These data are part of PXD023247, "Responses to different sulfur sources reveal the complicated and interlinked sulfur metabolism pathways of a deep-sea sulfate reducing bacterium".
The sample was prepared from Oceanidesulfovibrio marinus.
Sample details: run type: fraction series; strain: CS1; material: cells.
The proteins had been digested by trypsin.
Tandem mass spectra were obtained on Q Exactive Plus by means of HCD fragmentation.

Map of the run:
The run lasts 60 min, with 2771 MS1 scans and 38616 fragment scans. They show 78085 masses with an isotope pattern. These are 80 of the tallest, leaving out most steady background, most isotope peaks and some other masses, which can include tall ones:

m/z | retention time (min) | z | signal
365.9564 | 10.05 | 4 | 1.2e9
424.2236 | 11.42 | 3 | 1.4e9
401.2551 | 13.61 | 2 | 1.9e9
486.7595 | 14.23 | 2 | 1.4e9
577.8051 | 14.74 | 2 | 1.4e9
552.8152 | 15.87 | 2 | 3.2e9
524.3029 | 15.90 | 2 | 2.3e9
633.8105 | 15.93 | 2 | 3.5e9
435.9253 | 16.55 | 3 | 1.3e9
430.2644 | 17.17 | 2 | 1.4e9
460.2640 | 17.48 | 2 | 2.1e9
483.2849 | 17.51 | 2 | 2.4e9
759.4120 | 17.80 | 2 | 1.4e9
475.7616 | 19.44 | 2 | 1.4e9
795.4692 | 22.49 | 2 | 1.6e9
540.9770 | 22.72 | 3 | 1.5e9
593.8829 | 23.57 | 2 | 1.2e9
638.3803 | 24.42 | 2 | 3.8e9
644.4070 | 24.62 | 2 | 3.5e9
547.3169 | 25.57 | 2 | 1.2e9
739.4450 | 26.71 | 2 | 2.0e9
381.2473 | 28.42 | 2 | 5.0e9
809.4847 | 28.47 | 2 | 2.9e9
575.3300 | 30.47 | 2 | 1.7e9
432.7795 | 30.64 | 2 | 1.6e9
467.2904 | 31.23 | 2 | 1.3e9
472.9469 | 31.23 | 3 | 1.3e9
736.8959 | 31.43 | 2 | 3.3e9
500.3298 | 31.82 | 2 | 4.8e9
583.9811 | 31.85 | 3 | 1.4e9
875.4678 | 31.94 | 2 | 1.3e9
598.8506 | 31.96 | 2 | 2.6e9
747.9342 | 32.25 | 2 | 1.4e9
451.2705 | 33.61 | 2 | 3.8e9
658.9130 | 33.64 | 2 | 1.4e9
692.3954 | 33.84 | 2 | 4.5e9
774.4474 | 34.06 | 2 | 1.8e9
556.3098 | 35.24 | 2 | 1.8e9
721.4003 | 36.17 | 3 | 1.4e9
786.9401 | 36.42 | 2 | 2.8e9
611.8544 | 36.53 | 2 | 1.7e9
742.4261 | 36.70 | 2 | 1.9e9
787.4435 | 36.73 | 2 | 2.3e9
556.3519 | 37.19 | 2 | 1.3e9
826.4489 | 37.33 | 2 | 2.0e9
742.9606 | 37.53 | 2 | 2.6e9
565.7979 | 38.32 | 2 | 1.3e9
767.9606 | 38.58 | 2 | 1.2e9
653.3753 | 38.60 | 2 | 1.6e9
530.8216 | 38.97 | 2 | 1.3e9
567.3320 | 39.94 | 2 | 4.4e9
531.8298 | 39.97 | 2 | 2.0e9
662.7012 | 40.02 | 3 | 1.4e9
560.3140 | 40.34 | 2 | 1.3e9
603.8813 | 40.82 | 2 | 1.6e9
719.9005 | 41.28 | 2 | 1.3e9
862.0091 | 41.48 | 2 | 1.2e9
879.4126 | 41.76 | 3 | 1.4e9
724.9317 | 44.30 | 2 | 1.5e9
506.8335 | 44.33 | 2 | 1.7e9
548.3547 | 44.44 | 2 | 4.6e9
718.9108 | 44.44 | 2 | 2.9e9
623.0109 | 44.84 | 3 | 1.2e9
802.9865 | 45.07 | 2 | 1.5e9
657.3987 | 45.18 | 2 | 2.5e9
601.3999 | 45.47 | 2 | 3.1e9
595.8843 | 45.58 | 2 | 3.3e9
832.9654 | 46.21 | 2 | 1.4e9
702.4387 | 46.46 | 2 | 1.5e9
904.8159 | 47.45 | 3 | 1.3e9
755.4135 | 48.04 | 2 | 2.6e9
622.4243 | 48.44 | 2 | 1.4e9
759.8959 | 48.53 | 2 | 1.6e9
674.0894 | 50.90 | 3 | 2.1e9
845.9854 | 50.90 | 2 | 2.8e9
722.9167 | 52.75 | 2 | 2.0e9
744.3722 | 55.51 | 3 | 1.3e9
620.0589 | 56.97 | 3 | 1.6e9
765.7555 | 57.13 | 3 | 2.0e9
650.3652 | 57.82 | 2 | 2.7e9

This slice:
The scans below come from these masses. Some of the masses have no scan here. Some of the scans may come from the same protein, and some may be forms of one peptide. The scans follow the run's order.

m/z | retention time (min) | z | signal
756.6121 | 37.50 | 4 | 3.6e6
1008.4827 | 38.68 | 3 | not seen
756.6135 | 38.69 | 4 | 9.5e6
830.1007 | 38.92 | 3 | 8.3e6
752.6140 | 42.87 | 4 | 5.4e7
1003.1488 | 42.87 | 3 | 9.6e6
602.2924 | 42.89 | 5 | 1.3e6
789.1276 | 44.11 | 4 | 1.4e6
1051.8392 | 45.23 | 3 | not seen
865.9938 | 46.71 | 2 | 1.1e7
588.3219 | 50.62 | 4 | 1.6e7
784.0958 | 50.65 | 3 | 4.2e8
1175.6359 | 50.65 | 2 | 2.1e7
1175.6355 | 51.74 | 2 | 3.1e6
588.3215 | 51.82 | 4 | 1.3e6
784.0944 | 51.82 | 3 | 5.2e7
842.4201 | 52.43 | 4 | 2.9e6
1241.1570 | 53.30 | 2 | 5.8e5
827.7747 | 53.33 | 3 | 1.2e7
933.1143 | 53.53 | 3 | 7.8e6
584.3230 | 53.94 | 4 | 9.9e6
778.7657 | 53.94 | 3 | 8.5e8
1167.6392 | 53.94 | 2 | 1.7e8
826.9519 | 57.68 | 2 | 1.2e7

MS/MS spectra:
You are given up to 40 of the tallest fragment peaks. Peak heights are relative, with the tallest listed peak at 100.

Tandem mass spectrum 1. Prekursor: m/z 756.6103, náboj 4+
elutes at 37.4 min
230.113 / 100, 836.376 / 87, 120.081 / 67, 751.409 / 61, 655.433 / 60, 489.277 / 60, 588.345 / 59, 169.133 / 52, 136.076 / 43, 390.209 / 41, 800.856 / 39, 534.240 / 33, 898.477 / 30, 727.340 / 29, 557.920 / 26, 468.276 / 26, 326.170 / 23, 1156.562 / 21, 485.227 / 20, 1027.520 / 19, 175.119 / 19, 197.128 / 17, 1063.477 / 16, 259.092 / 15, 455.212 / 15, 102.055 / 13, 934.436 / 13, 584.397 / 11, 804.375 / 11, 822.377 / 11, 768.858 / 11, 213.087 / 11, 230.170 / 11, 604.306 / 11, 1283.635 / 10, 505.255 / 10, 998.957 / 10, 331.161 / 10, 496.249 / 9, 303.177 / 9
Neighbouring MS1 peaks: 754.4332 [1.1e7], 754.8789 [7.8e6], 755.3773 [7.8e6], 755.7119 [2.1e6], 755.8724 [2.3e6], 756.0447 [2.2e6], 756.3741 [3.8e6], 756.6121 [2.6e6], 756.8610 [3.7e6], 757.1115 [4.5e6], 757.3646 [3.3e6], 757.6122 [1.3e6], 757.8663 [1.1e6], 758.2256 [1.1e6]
Peak annotations: {"102.055": "immonium E", "120.081": "immonium F", "136.076": "immonium Y", "169.133": "internal PV-CO", "175.119": "y1+", "197.128": "internal PV", "230.170": "whole tag", "259.092": "internal EE", "303.177": "y2+", "326.170": "internal PVE", "390.209": "y3+", "455.212": "internal PVEE", "468.276": "b2+", "485.227": "b11+++", "489.277": "y4+", "505.255": "y8-H2O++", "534.240": "b12+++", "557.920": "b13+++", "588.345": "y5+", "604.306": "b9++", "727.340": "b11++", "751.409": "y6+", "800.856": "b12++", "836.376": "b13++", "898.477": "y7+", "934.436": "b15++", "998.957": "b16++", "1027.520": "y8+", "1063.477": "b17++", "1156.562": "y9+"}
Potential peptides:
1. [TMT6plex]-THPFEAGHTMDM[Oxidation]APVEEFYVVSQR, probable, 95%

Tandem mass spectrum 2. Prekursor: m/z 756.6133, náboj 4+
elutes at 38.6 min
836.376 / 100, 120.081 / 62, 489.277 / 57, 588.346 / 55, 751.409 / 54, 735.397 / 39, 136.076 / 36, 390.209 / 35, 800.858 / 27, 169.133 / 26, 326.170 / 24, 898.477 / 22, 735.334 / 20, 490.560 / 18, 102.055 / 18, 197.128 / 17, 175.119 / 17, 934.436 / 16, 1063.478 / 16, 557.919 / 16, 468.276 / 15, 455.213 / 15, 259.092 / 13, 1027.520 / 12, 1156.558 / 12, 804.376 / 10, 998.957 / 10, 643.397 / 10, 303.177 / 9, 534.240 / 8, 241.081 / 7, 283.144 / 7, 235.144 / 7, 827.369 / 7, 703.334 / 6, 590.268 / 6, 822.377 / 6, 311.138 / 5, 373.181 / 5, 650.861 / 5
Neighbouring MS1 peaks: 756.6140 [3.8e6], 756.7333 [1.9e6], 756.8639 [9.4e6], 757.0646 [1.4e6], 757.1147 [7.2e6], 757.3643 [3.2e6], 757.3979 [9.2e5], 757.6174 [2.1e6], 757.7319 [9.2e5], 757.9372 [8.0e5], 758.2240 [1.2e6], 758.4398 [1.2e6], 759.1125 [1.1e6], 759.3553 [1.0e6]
The same precursor as scan 1. A modification may sit on another residue here, which would move the fragments between the two sites. Recurring here: that scan's y2+, y3+, y4+, y5+, y6+, y7+, y8+ and y9+.
Peak annotations: {"102.055": "immonium E", "120.081": "immonium F", "136.076": "immonium Y", "169.133": "internal PV-CO", "175.119": "y1+", "197.128": "internal PV", "241.081": "internal EE-H2O", "259.092": "internal EE", "283.144": "internal FY-CO", "303.177": "y2+", "311.138": "internal FY", "326.170": "internal PVE", "373.181": "y3-NH3+", "390.209": "y3+", "455.213": "internal PVEE", "468.276": "b2+", "489.277": "y4+", "490.560": "b11+++", "534.240": "b12+++", "557.919": "b13+++", "588.346": "y5+", "590.268": "b14+++", "735.334": "b11++", "751.409": "y6+", "800.858": "b12++", "827.369": "b13-H2O++", "836.376": "b13++", "898.477": "y7+", "934.436": "b15++", "998.957": "b16++", "1027.520": "y8+", "1063.478": "b17++", "1156.558": "y9+"}
Potential peptides:
1. [TMT6plex]-THPFEAGHTM[Oxidation]DMAPVEEFYVVSQR, probable, 90%
2. [TMT6plex]-THPFEAGHTMDM[Oxidation]APVEEFYVVSQR, unlikely, 5%

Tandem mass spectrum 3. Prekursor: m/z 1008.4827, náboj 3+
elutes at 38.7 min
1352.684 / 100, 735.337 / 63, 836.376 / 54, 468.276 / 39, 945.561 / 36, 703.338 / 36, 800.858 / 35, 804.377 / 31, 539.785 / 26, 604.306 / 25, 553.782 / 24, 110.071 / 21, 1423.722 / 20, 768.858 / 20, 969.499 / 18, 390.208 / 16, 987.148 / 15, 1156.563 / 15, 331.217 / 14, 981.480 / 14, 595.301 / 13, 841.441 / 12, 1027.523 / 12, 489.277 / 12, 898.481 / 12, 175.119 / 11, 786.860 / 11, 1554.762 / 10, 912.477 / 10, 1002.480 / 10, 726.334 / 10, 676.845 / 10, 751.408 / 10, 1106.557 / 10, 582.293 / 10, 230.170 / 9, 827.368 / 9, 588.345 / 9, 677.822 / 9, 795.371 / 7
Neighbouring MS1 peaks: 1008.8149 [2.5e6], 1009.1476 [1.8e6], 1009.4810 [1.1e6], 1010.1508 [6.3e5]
The same neutral mass as scan 2, at another charge and at about the same time. The peaks in common include scan 2's y1+, y3+, y4+, y5+, y6+, y7+, y8+ and y9+.
Peak annotations: {"110.071": "immonium H", "175.119": "y1+", "230.170": "whole tag", "331.217": "b1+", "390.208": "y3+", "468.276": "b2+", "489.277": "y4+", "553.782": "b8++", "588.345": "y5+", "595.301": "b9-H2O++", "604.306": "b9++", "676.845": "y11++", "677.822": "b10++", "726.334": "b11-H2O++", "735.337": "b11++", "751.408": "y6+", "800.858": "b12++", "827.368": "b13-H2O++", "836.376": "b13++", "841.441": "b5+", "898.481": "y7+", "912.477": "b6+", "969.499": "b7+", "987.148": "precursor-CH4SO+++", "1002.480": "precursor-H2O+++", "1027.523": "y8+", "1106.557": "b8+", "1156.563": "y9+", "1352.684": "y11+", "1423.722": "y12+", "1554.762": "y13+"}
Potential peptides:
1. [TMT6plex]-THPFEAGHTM[Oxidation]DMAPVEEFYVVSQR, confident, 99%

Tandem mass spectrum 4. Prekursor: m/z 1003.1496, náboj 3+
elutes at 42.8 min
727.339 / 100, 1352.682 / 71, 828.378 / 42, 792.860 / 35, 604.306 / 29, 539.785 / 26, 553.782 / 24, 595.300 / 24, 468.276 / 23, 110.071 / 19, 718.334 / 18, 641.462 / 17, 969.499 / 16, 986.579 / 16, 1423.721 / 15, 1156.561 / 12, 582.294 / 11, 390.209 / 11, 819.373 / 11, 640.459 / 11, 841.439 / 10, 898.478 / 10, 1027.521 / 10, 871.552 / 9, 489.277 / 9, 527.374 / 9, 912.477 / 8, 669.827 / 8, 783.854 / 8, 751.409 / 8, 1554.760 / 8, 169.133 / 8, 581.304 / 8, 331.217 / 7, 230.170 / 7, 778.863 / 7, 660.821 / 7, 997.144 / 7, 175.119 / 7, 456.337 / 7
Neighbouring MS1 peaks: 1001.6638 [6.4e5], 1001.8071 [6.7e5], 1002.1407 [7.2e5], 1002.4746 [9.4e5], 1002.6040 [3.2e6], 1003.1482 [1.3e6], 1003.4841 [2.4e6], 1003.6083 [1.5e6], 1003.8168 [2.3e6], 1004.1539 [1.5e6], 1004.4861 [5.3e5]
Relative to scan 1, the neutral mass is about 15.99 Da lighter. Recurring here: that scan's b11++, y1+, y3+, y4+, y6+, y7+, y8+ and y9+. Shifted by that mass, divided by the ion's charge: that scan's b12++ to 792.860, b13++ to 828.378.
Peak annotations: {"110.071": "immonium H", "175.119": "y1+", "230.170": "whole tag", "331.217": "b1+", "390.209": "y3+", "468.276": "b2+", "489.277": "y4+", "553.782": "b8++", "595.300": "b9-H2O++", "604.306": "b9++", "660.821": "b10-H2O++", "669.827": "b10++", "718.334": "b11-H2O++", "727.339": "b11++", "751.409": "y6+", "783.854": "b12-H2O++", "792.860": "b12++", "819.373": "b13-H2O++", "828.378": "b13++", "841.439": "b5+", "898.478": "y7+", "912.477": "b6+", "969.499": "b7+", "997.144": "precursor-H2O+++", "1027.521": "y8+", "1156.561": "y9+", "1352.682": "y11+", "1423.721": "y12+", "1554.760": "y13+"}
Potential peptides:
1. [TMT6plex]-THPFEAGHTMDMAPVEEFYVVSQR, confident, 99%

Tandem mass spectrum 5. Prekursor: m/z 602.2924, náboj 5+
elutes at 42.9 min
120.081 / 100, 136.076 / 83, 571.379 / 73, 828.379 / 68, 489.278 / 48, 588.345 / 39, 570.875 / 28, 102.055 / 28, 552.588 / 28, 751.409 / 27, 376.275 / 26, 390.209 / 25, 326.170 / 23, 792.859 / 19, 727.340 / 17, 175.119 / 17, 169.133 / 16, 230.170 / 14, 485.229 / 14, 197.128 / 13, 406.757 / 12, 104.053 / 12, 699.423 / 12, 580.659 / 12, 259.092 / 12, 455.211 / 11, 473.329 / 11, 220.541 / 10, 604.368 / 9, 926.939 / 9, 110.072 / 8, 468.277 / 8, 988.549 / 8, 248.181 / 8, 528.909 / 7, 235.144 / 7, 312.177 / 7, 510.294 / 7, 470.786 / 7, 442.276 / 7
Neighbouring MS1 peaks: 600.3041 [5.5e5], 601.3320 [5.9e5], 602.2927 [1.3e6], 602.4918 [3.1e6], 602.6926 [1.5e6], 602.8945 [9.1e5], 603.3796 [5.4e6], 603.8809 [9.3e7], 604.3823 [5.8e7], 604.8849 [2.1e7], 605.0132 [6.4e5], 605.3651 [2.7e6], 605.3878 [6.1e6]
The same neutral mass as scan 4, at another charge and at about the same time. The peaks in common include scan 4's b2+, b11++, b12++, b13++, y1+, y3+, y4+ and y6+.
Peak annotations: {"102.055": "immonium E", "104.053": "immonium M", "110.072": "immonium H", "120.081": "immonium F", "136.076": "immonium Y", "169.133": "internal PV-CO", "175.119": "y1+", "197.128": "internal PV", "230.170": "whole tag", "259.092": "internal EE", "326.170": "internal PVE", "390.209": "y3+", "455.211": "internal PVEE", "468.277": "b2+", "485.229": "b11+++", "489.278": "y4+", "528.909": "b12+++", "552.588": "b13+++", "588.345": "y5+", "727.340": "b11++", "751.409": "y6+", "792.859": "b12++", "828.379": "b13++"}
Potential peptides:
1. [TMT6plex]-THPFEAGHTMDMAPVEEFYVVSQR, probable, 90%

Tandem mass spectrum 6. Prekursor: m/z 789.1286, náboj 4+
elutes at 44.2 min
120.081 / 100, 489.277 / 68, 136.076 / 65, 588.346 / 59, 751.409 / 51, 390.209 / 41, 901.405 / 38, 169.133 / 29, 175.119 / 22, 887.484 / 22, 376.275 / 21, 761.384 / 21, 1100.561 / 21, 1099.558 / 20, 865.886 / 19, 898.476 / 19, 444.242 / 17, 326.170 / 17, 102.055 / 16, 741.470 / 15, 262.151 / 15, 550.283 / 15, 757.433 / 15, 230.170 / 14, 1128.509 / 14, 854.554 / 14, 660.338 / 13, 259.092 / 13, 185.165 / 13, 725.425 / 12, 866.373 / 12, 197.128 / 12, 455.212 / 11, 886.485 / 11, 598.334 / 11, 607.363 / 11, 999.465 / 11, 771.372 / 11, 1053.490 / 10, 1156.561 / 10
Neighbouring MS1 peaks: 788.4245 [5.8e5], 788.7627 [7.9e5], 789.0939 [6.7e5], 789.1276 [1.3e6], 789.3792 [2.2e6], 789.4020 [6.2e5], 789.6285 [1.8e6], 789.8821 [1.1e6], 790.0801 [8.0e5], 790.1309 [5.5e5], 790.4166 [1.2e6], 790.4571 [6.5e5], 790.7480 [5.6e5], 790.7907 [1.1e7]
Against scan 3, the neutral mass is about 130.06 Da heavier. Shared peaks include scan 3's y1+, y3+, y4+, y5+, y6+, y7+ and y9+. Moved by the same mass, divided by the ion's charge: scan 3's b2+ to 598.334 (b5+ here), b7+ to 1099.558 (b10+ here), b12++ to 865.886 (b15++ here), b13++ to 901.405 (b16++ here).
Peak annotations: {"102.055": "immonium E", "120.081": "immonium F", "136.076": "immonium Y", "169.133": "internal PV-CO", "175.119": "y1+", "185.165": "a2+", "197.128": "internal PV", "259.092": "internal EE", "326.170": "internal PVE", "390.209": "y3+", "455.212": "internal PVEE", "489.277": "y4+", "550.283": "b10++", "588.346": "y5+", "598.334": "b5+", "751.409": "y6+", "865.886": "b15++", "898.476": "y7+", "901.405": "b16++", "999.465": "b18++", "1099.558": "b10+", "1100.561": "b10+ isotope", "1128.509": "b20++", "1156.561": "y9+"}
Potential peptides:
1. LVFTHPFEAGHTMDM[Oxidation]APVEEFYVVSQR, possible, 50%
2. LVFTHPFEAGHTM[Oxidation]DMAPVEEFYVVSQR, possible, 40%

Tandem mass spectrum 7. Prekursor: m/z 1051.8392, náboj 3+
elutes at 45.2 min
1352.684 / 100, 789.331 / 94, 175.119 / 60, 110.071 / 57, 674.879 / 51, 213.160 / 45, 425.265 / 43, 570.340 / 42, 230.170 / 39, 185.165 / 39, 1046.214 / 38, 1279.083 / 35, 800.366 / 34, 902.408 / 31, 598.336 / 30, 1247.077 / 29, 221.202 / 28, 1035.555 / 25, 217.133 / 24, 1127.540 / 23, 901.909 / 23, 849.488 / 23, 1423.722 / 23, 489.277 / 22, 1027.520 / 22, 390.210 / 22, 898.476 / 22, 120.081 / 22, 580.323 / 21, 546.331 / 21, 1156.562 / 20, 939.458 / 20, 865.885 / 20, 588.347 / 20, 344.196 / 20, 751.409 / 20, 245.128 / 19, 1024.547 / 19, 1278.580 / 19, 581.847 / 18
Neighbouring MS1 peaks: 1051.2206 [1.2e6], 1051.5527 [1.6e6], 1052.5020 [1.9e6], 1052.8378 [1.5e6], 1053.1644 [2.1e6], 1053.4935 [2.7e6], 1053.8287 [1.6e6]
Compared with scan 3, this peptide measures about 130.07 Da heavier. The peaks in common include that scan's y4+, y5+, y6+, y7+, y8+, y9+, y11+ and y12+. Shifted by that mass, divided by the ion's charge: scan 3's b2+ to 598.336 (b5+ here), b11++ to 800.366 (b14++ here), b12++ to 865.885 (b15++ here).
Peak annotations: {"110.071": "immonium H", "120.081": "immonium F", "175.119": "y1+", "185.165": "a2+", "213.160": "b2+", "217.133": "internal PF-CO", "245.128": "internal PF", "390.210": "y3+", "489.277": "y4+", "570.340": "y5-H2O+", "580.323": "b5-H2O+", "588.347": "y5+", "598.336": "b5+", "751.409": "y6+", "800.366": "b14++", "865.885": "b15++", "898.476": "y7+", "1027.520": "y8+", "1156.562": "y9+", "1278.580": "y22++", "1279.083": "y22++ isotope", "1352.684": "y11+", "1423.722": "y12+"}
Potential peptides:
1. LVFTHPFEAGHTM[Oxidation]DMAPVEEFYVVSQR, probable, 85%

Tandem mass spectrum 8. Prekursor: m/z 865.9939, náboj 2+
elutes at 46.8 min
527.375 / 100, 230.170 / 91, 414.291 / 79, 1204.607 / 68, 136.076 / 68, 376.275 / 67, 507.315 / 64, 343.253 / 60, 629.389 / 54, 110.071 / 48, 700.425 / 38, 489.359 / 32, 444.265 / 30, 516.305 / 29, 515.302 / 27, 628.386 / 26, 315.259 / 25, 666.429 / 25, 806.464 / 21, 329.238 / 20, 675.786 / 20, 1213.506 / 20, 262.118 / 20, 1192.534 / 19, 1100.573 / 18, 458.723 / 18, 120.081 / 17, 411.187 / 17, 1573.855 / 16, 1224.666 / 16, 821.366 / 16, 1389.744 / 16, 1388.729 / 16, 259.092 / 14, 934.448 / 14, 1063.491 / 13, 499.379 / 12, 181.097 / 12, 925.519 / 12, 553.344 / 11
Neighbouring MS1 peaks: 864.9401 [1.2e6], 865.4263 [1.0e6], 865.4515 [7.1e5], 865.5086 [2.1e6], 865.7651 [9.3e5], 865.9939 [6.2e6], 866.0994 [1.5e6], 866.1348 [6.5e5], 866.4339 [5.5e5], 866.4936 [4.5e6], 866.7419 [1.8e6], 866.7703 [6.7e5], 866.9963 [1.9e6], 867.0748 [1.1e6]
Peak annotations: {"230.170": "whole tag", "315.259": "a1+", "343.253": "b1+", "376.275": "y1+", "414.291": "b2+", "499.379": "a3+", "507.315": "y2+", "527.375": "b3+", "806.464": "y5+", "925.519": "b7+", "1204.607": "y9+", "1224.666": "b10+", "1388.729": "y11+", "1389.744": "y11+ isotope"}
Potential peptides:
1. [TMT6plex]-IALPEGDALDMK[TMT6plex], confident, 99%

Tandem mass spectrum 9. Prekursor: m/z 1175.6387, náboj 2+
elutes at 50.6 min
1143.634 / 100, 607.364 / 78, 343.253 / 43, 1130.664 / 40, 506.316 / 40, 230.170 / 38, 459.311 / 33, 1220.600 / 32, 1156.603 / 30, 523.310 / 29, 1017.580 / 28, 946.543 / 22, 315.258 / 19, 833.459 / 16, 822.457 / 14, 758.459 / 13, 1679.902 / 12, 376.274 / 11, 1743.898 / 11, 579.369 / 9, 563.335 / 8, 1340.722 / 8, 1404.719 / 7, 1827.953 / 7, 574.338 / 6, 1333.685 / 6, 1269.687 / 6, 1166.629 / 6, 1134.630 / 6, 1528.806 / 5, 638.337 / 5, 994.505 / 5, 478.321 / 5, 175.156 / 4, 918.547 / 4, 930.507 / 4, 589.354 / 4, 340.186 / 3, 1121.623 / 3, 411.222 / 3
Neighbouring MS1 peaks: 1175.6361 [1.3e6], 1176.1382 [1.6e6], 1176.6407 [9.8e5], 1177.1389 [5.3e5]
Peak annotations: {"230.170": "whole tag", "315.258": "a1+", "340.186": "internal PEI", "343.253": "b1+", "376.274": "y1+", "411.222": "internal PEIA", "459.311": "y2-CH4SO+", "478.321": "a2+", "506.316": "b2+", "523.310": "y2+", "574.338": "y3-CH4SO+", "579.369": "a3+", "589.354": "b3-H2O+", "607.364": "b3+", "638.337": "y3+", "758.459": "y5-CH4SO+", "822.457": "y5+", "833.459": "b5+", "918.547": "a6+", "930.507": "y7-CH4SO+", "946.543": "b6+", "994.505": "y7+", "1017.580": "b7+", "1130.664": "b8+", "1143.634": "precursor-CH4SO++", "1156.603": "y9-CH4SO+", "1166.629": "precursor-H2O++", "1220.600": "y9+", "1269.687": "y10-CH4SO+", "1333.685": "y10+", "1340.722": "y11-CH4SO+", "1404.719": "y11+", "1528.806": "b12+", "1679.902": "y14-CH4SO+", "1743.898": "y14+", "1827.953": "b15+"}
Potential peptides:
1. [TMT6plex]-IYTPEIALPEGDALDM[Oxidation]K[TMT6plex], confident, 99%

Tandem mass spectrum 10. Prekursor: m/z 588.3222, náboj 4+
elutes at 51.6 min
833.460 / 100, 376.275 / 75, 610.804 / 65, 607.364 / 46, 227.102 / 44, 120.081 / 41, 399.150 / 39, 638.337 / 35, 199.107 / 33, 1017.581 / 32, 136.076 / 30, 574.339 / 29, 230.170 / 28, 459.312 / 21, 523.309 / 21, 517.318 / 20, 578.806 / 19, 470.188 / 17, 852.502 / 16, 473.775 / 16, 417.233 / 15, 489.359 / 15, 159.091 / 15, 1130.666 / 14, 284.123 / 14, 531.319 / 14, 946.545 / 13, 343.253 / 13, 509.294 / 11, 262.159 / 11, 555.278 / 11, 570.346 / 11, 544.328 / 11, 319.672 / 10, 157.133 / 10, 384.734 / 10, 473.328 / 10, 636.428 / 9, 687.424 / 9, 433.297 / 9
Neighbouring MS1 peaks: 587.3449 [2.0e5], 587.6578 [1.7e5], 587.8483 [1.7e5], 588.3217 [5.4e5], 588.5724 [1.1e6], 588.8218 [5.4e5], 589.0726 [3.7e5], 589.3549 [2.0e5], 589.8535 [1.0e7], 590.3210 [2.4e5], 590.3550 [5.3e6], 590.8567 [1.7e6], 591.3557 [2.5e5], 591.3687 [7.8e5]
The same neutral mass as scan 9, in a different charge state. Shared peaks include scan 9's b3+, b5+, b6+, b7+, b8+, y1+, y2+ and y3+.
Peak annotations: {"136.076": "immonium Y", "199.107": "internal TP", "227.102": "internal PE", "230.170": "whole tag", "262.159": "y2++", "284.123": "internal PEG", "319.672": "y3++", "343.253": "b1+", "376.275": "y1+", "399.150": "internal PEGD", "459.312": "y2-CH4SO+", "470.188": "internal PEGDA", "523.309": "y2+", "574.339": "y3-CH4SO+", "578.806": "y9-CH4SO++", "607.364": "b3+", "610.804": "y9++", "638.337": "y3+", "687.424": "y4-CH4SO+", "833.460": "b5+", "946.545": "b6+", "1017.581": "b7+", "1130.666": "b8+"}
Potential peptides:
1. [TMT6plex]-IYTPEIALPEGDALDM[Oxidation]K[TMT6plex], confident, 99%

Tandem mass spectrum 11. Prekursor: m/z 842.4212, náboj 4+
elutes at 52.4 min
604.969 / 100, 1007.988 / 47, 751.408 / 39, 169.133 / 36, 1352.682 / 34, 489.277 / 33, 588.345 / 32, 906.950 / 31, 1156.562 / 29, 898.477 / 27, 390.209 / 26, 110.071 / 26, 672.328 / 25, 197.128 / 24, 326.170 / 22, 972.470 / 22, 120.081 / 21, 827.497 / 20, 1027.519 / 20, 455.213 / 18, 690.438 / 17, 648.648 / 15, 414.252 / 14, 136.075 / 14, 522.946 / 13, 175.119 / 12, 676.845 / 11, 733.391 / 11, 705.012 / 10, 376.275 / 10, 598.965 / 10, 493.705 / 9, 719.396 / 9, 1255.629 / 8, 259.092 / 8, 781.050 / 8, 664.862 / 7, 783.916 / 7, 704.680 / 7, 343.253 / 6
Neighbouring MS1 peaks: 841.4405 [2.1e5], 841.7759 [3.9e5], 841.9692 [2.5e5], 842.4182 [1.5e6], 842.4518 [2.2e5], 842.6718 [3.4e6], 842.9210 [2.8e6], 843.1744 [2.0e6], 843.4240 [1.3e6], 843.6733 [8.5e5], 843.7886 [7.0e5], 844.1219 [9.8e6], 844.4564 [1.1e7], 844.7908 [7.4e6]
Compared with scan 7, this peptide measures about 213.16 Da heavier. The peaks in common include that scan's y3+, y4+, y5+, y6+, y7+, y8+, y9+ and y11+. Moved by the same mass, divided by the ion's charge: scan 7's b14++ to 906.950, b15++ to 972.470.
Peak annotations: {"110.071": "immonium H", "120.081": "immonium F", "136.075": "immonium Y", "169.133": "internal PV-CO", "175.119": "y1+", "197.128": "internal PV", "259.092": "internal EE", "326.170": "internal PVE", "343.253": "b1+", "390.209": "y3+", "414.252": "b5++", "455.213": "internal PVEE", "489.277": "y4+", "522.946": "b12+++", "588.345": "y5+", "604.969": "b14+++", "648.648": "b15+++", "664.862": "b10++", "672.328": "b16+++", "676.845": "y11++", "690.438": "b4+", "704.680": "b17+++", "705.012": "b17+++ isotope", "733.391": "b11++", "751.408": "y6+", "783.916": "b12++", "827.497": "b5+", "898.477": "y7+", "906.950": "b14++", "972.470": "b15++", "1007.988": "b16++", "1027.519": "y8+", "1156.562": "y9+", "1255.629": "y10+", "1352.682": "y11+"}
Potential peptides:
1. [TMT6plex]-LVFTHPFEAGHTMDMAPVEEFYVVSQR, confident, 99%

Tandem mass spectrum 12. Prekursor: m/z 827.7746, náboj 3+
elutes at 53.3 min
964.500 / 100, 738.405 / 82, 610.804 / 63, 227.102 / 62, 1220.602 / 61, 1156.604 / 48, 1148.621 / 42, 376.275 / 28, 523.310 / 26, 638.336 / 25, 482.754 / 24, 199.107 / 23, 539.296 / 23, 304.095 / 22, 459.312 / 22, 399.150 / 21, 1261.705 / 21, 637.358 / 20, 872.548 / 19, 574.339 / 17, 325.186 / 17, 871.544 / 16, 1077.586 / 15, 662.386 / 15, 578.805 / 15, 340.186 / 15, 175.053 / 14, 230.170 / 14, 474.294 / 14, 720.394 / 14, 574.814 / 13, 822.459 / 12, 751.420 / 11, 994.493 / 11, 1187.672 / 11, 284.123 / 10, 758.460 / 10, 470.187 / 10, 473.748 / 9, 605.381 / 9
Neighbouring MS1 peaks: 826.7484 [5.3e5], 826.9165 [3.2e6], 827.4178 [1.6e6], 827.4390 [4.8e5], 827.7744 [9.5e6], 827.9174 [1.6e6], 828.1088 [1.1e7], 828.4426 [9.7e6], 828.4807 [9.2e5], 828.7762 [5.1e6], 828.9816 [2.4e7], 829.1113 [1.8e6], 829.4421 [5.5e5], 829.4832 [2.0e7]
Relative to scan 9, this peptide measures about 131.04 Da heavier. Recurring here: that scan's y1+, y2+, y3+, y5+ and y9+. Shifted by that mass: scan 9's b1+ to 474.294 (b2+ here), b2+ to 637.358 (b3+ here), b3+ to 738.405 (b4+ here), b5+ to 964.500 (b6+ here), b6+ to 1077.586 (b7+ here).
Peak annotations: {"199.107": "internal TP", "227.102": "internal PE", "230.170": "whole tag", "284.123": "internal PEG", "340.186": "internal PEI", "376.275": "y1+", "399.150": "internal PEGD", "459.312": "y2-CH4SO+", "470.187": "internal PEGDA", "474.294": "b2+", "523.310": "y2+", "574.339": "y3-CH4SO+", "578.805": "y9-CH4SO++", "610.804": "y9++", "637.358": "b3+", "638.336": "y3+", "720.394": "b4-H2O+", "738.405": "b4+", "751.420": "y4+", "758.460": "y5-CH4SO+", "822.459": "y5+", "964.500": "b6+", "1077.586": "b7+", "1148.621": "b8+", "1156.604": "y9-CH4SO+", "1220.602": "y9+", "1261.705": "b9+"}
Potential peptides:
1. [TMT6plex]-MIYTPEIALPEGDALDM[Oxidation]K[TMT6plex], confident, 99%

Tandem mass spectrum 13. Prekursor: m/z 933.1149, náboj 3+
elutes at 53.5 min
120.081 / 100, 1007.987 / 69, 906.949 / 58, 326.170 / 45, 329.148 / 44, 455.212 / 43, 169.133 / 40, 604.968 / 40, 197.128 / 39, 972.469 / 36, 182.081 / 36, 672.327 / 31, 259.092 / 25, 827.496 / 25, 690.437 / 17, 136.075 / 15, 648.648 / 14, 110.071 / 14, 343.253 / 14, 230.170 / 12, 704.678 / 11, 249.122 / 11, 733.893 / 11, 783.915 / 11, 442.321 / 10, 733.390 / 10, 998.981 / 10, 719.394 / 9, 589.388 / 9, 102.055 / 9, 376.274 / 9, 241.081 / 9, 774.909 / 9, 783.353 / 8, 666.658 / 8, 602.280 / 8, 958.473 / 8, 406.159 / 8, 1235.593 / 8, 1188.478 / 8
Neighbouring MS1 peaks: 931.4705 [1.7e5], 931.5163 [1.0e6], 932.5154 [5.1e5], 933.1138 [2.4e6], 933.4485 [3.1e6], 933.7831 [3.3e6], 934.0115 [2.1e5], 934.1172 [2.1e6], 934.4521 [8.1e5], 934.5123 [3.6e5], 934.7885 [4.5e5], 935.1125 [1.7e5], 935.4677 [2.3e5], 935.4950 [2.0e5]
Relative to scan 11, the neutral mass is about 569.33 Da lighter. Shared peaks include scan 11's b1+, b4+, b5+, b11++, b12++, b14++, b15++ and b16++. Moved by the same mass: that scan's y6+ to 182.081 (y1+ here), y7+ to 329.148 (y2+ here), y11+ to 783.353 (y6+ here).
Peak annotations: {"102.055": "immonium E", "110.071": "immonium H", "120.081": "immonium F", "136.075": "immonium Y", "169.133": "internal PV-CO", "182.081": "y1+", "197.128": "internal PV", "230.170": "whole tag", "241.081": "internal EE-H2O", "249.122": "internal FT", "259.092": "internal EE", "326.170": "internal PVE", "329.148": "y2+", "343.253": "b1+", "406.159": "internal EEF", "442.321": "b2+", "455.212": "internal PVEE", "589.388": "b3+", "602.280": "internal PVEEF", "690.437": "b4+", "733.390": "b11++", "733.893": "b11++ isotope", "774.909": "b12-H2O++", "783.353": "y6+", "783.915": "b12++", "827.496": "b5+", "906.949": "b14++", "972.469": "b15++", "998.981": "b16-H2O++", "1007.987": "b16++"}
Potential peptides:
1. [TMT6plex]-LVFTHPFEAGHTMDMAPVEEFY, confident, 99%

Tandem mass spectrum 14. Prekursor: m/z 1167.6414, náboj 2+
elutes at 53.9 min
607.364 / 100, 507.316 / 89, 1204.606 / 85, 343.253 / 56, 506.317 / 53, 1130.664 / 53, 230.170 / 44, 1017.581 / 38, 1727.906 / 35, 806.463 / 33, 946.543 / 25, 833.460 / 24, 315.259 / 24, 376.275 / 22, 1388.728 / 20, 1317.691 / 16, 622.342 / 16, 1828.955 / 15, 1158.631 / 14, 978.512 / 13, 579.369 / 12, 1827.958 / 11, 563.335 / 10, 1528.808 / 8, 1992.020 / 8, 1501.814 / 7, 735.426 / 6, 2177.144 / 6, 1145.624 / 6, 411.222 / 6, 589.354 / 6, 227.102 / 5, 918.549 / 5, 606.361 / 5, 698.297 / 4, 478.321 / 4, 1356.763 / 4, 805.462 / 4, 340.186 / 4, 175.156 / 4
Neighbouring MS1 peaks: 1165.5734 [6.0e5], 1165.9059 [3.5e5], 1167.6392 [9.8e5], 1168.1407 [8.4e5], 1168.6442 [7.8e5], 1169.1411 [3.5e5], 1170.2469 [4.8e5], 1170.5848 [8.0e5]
Compared with scan 10, the neutral mass is about 15.99 Da lighter. The peaks in common include that scan's b1+, b3+, b5+, b6+, b7+, b8+ and y1+. Moved by the same mass: scan 10's y2+ to 507.316, y3+ to 622.342.
Peak annotations: {"227.102": "internal PE", "230.170": "whole tag", "315.259": "a1+", "340.186": "internal PEI", "343.253": "b1+", "376.275": "y1+", "411.222": "internal PEIA", "478.321": "a2+", "506.317": "b2+", "507.316": "y2+", "579.369": "a3+", "589.354": "b3-H2O+", "607.364": "b3+", "622.342": "y3+", "735.426": "y4+", "805.462": "a5+", "806.463": "y5+", "833.460": "b5+", "918.549": "a6+", "946.543": "b6+", "978.512": "y7+", "1017.581": "b7+", "1130.664": "b8+", "1158.631": "precursor-H2O++", "1204.606": "y9+", "1317.691": "y10+", "1356.763": "b10+", "1388.728": "y11+", "1501.814": "y12+", "1528.808": "b12+", "1727.906": "y14+", "1827.958": "b15+", "1828.955": "y15+", "1992.020": "y16+"}
Potential peptides:
1. [TMT6plex]-IYTPEIALPEGDALDMK[TMT6plex], confident, 99%

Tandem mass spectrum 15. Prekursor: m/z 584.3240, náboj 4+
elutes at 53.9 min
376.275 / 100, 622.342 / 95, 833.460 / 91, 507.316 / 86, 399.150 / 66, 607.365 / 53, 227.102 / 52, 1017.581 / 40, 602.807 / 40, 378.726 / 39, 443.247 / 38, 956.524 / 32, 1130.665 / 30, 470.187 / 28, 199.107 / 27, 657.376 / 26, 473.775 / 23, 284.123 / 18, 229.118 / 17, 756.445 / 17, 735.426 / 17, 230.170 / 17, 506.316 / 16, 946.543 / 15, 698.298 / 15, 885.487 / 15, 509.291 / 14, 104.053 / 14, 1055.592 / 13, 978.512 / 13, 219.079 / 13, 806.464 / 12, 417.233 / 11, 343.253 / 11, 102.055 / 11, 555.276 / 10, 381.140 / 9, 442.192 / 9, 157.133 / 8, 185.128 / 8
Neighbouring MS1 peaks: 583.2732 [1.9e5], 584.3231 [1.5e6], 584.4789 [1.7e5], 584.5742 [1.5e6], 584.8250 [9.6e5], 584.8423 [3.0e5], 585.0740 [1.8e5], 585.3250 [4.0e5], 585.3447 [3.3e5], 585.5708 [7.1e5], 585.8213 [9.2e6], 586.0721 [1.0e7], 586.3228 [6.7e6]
Same neutral mass as scan 14, at another charge and at about the same time. Recurring here: that scan's b7+, b8+, y1+, y2+, y3+, y4+, y5+ and y7+.
Peak annotations: {"102.055": "immonium E", "104.053": "immonium M", "157.133": "internal IA-CO", "185.128": "internal IA", "199.107": "internal TP", "227.102": "internal PE", "229.118": "internal LD", "230.170": "whole tag", "284.123": "internal PEG", "343.253": "b1+", "376.275": "y1+", "399.150": "internal PEGD", "470.187": "internal PEGDA", "506.316": "b2+", "507.316": "y2+", "602.807": "y9++", "607.365": "b3+", "622.342": "y3+", "735.426": "y4+", "806.464": "y5+", "833.460": "b5+", "946.543": "b6+", "978.512": "y7+", "1017.581": "b7+", "1130.665": "b8+"}
Potential peptides:
1. [TMT6plex]-IYTPEIALPEGDALDMK[TMT6plex], confident, 99%

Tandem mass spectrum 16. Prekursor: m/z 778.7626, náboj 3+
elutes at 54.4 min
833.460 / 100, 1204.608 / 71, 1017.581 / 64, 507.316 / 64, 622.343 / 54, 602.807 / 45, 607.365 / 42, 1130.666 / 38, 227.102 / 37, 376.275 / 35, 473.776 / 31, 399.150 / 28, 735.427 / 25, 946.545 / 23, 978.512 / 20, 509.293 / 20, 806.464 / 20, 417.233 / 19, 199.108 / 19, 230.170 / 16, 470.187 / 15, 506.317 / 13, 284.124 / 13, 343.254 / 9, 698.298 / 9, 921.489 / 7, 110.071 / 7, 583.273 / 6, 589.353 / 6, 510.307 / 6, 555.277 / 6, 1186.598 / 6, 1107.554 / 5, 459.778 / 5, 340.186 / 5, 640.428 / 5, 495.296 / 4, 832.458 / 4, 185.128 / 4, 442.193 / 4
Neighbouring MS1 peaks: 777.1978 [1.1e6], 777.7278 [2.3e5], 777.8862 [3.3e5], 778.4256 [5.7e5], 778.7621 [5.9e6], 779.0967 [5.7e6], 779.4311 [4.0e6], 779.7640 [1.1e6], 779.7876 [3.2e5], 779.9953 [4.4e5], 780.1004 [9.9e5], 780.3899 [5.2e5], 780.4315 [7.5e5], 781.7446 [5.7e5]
Same neutral mass as scan 15, in a different charge state and at about the same time. The peaks in common include scan 15's b8+, y1+, y2+, y3+, y4+, y5+, y7+ and y9++.
Peak annotations: {"185.128": "internal IA", "199.108": "internal TP", "227.102": "internal PE", "230.170": "whole tag", "284.124": "internal PEG", "340.186": "internal PEI", "343.254": "b1+", "376.275": "y1+", "399.150": "internal PEGD", "470.187": "internal PEGDA", "506.317": "b2+", "507.316": "y2+", "583.273": "internal PEGDAL", "589.353": "b3-H2O+", "602.807": "y9++", "607.365": "b3+", "622.343": "y3+", "735.427": "y4+", "806.464": "y5+", "833.460": "b5+", "921.489": "y6+", "946.545": "b6+", "978.512": "y7+", "1017.581": "b7+", "1107.554": "y8+", "1130.666": "b8+", "1186.598": "y9-H2O+", "1204.608": "y9+"}
Potential peptides:
1. [TMT6plex]-IYTPEIALPEGDALDMK[TMT6plex], confident, 99%

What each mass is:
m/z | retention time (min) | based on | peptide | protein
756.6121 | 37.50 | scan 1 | [TMT6plex]-THPFEAGHTMDM[Oxidation]APVEEFYVVSQR | DUF4198 domain-containing protein (A0A6P1ZCS2)
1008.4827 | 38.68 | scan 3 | [TMT6plex]-THPFEAGHTM[Oxidation]DMAPVEEFYVVSQR | DUF4198 domain-containing protein (A0A6P1ZCS2)
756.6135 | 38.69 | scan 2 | [TMT6plex]-THPFEAGHTM[Oxidation]DMAPVEEFYVVSQR (site uncertain) | DUF4198 domain-containing protein (A0A6P1ZCS2)
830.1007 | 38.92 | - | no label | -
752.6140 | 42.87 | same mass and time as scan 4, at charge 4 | [TMT6plex]-THPFEAGHTMDMAPVEEFYVVSQR | DUF4198 domain-containing protein (A0A6P1ZCS2)
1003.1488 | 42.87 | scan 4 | [TMT6plex]-THPFEAGHTMDMAPVEEFYVVSQR | DUF4198 domain-containing protein (A0A6P1ZCS2)
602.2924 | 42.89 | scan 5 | [TMT6plex]-THPFEAGHTMDMAPVEEFYVVSQR | DUF4198 domain-containing protein (A0A6P1ZCS2)
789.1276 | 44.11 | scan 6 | LVFTHPFEAGHTMDM[Oxidation]APVEEFYVVSQR (site uncertain) | DUF4198 domain-containing protein (A0A6P1ZCS2)
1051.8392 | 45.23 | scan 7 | LVFTHPFEAGHTM[Oxidation]DMAPVEEFYVVSQR | DUF4198 domain-containing protein (A0A6P1ZCS2)
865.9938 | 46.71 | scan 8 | [TMT6plex]-IALPEGDALDMK[TMT6plex] | DUF4198 domain-containing protein (A0A6P1ZCS2)
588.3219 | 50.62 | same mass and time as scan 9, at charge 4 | [TMT6plex]-IYTPEIALPEGDALDM[Oxidation]K[TMT6plex] | DUF4198 domain-containing protein (A0A6P1ZCS2)
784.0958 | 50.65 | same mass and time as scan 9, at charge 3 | [TMT6plex]-IYTPEIALPEGDALDM[Oxidation]K[TMT6plex] | DUF4198 domain-containing protein (A0A6P1ZCS2)
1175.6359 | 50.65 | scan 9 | [TMT6plex]-IYTPEIALPEGDALDM[Oxidation]K[TMT6plex] | DUF4198 domain-containing protein (A0A6P1ZCS2)
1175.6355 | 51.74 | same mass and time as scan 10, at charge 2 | [TMT6plex]-IYTPEIALPEGDALDM[Oxidation]K[TMT6plex] | DUF4198 domain-containing protein (A0A6P1ZCS2)
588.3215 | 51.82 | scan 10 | [TMT6plex]-IYTPEIALPEGDALDM[Oxidation]K[TMT6plex] | DUF4198 domain-containing protein (A0A6P1ZCS2)
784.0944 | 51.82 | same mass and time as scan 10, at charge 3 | [TMT6plex]-IYTPEIALPEGDALDM[Oxidation]K[TMT6plex] | DUF4198 domain-containing protein (A0A6P1ZCS2)
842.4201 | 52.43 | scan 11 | [TMT6plex]-LVFTHPFEAGHTMDMAPVEEFYVVSQR | DUF4198 domain-containing protein (A0A6P1ZCS2)
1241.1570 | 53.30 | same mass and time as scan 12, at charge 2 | [TMT6plex]-MIYTPEIALPEGDALDM[Oxidation]K[TMT6plex] | DUF4198 domain-containing protein (A0A6P1ZCS2)
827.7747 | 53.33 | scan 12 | [TMT6plex]-MIYTPEIALPEGDALDM[Oxidation]K[TMT6plex] | DUF4198 domain-containing protein (A0A6P1ZCS2)
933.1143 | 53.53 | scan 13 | [TMT6plex]-LVFTHPFEAGHTMDMAPVEEFY | DUF4198 domain-containing protein (A0A6P1ZCS2)
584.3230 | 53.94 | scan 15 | [TMT6plex]-IYTPEIALPEGDALDMK[TMT6plex] | DUF4198 domain-containing protein (A0A6P1ZCS2)
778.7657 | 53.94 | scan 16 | [TMT6plex]-IYTPEIALPEGDALDMK[TMT6plex] | DUF4198 domain-containing protein (A0A6P1ZCS2)
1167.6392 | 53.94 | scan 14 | [TMT6plex]-IYTPEIALPEGDALDMK[TMT6plex] | DUF4198 domain-containing protein (A0A6P1ZCS2)
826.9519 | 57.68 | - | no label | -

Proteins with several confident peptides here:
- Scans 1, 2, 3, 4, 5, 6, 7, 8, 9, 10, 11, 12, 13, 14, 15 and 16: 6 peptides of DUF4198 domain-containing protein (DQK91_18590, A0A6P1ZCS2). These scans cover residues 24-68 of its 273 residues.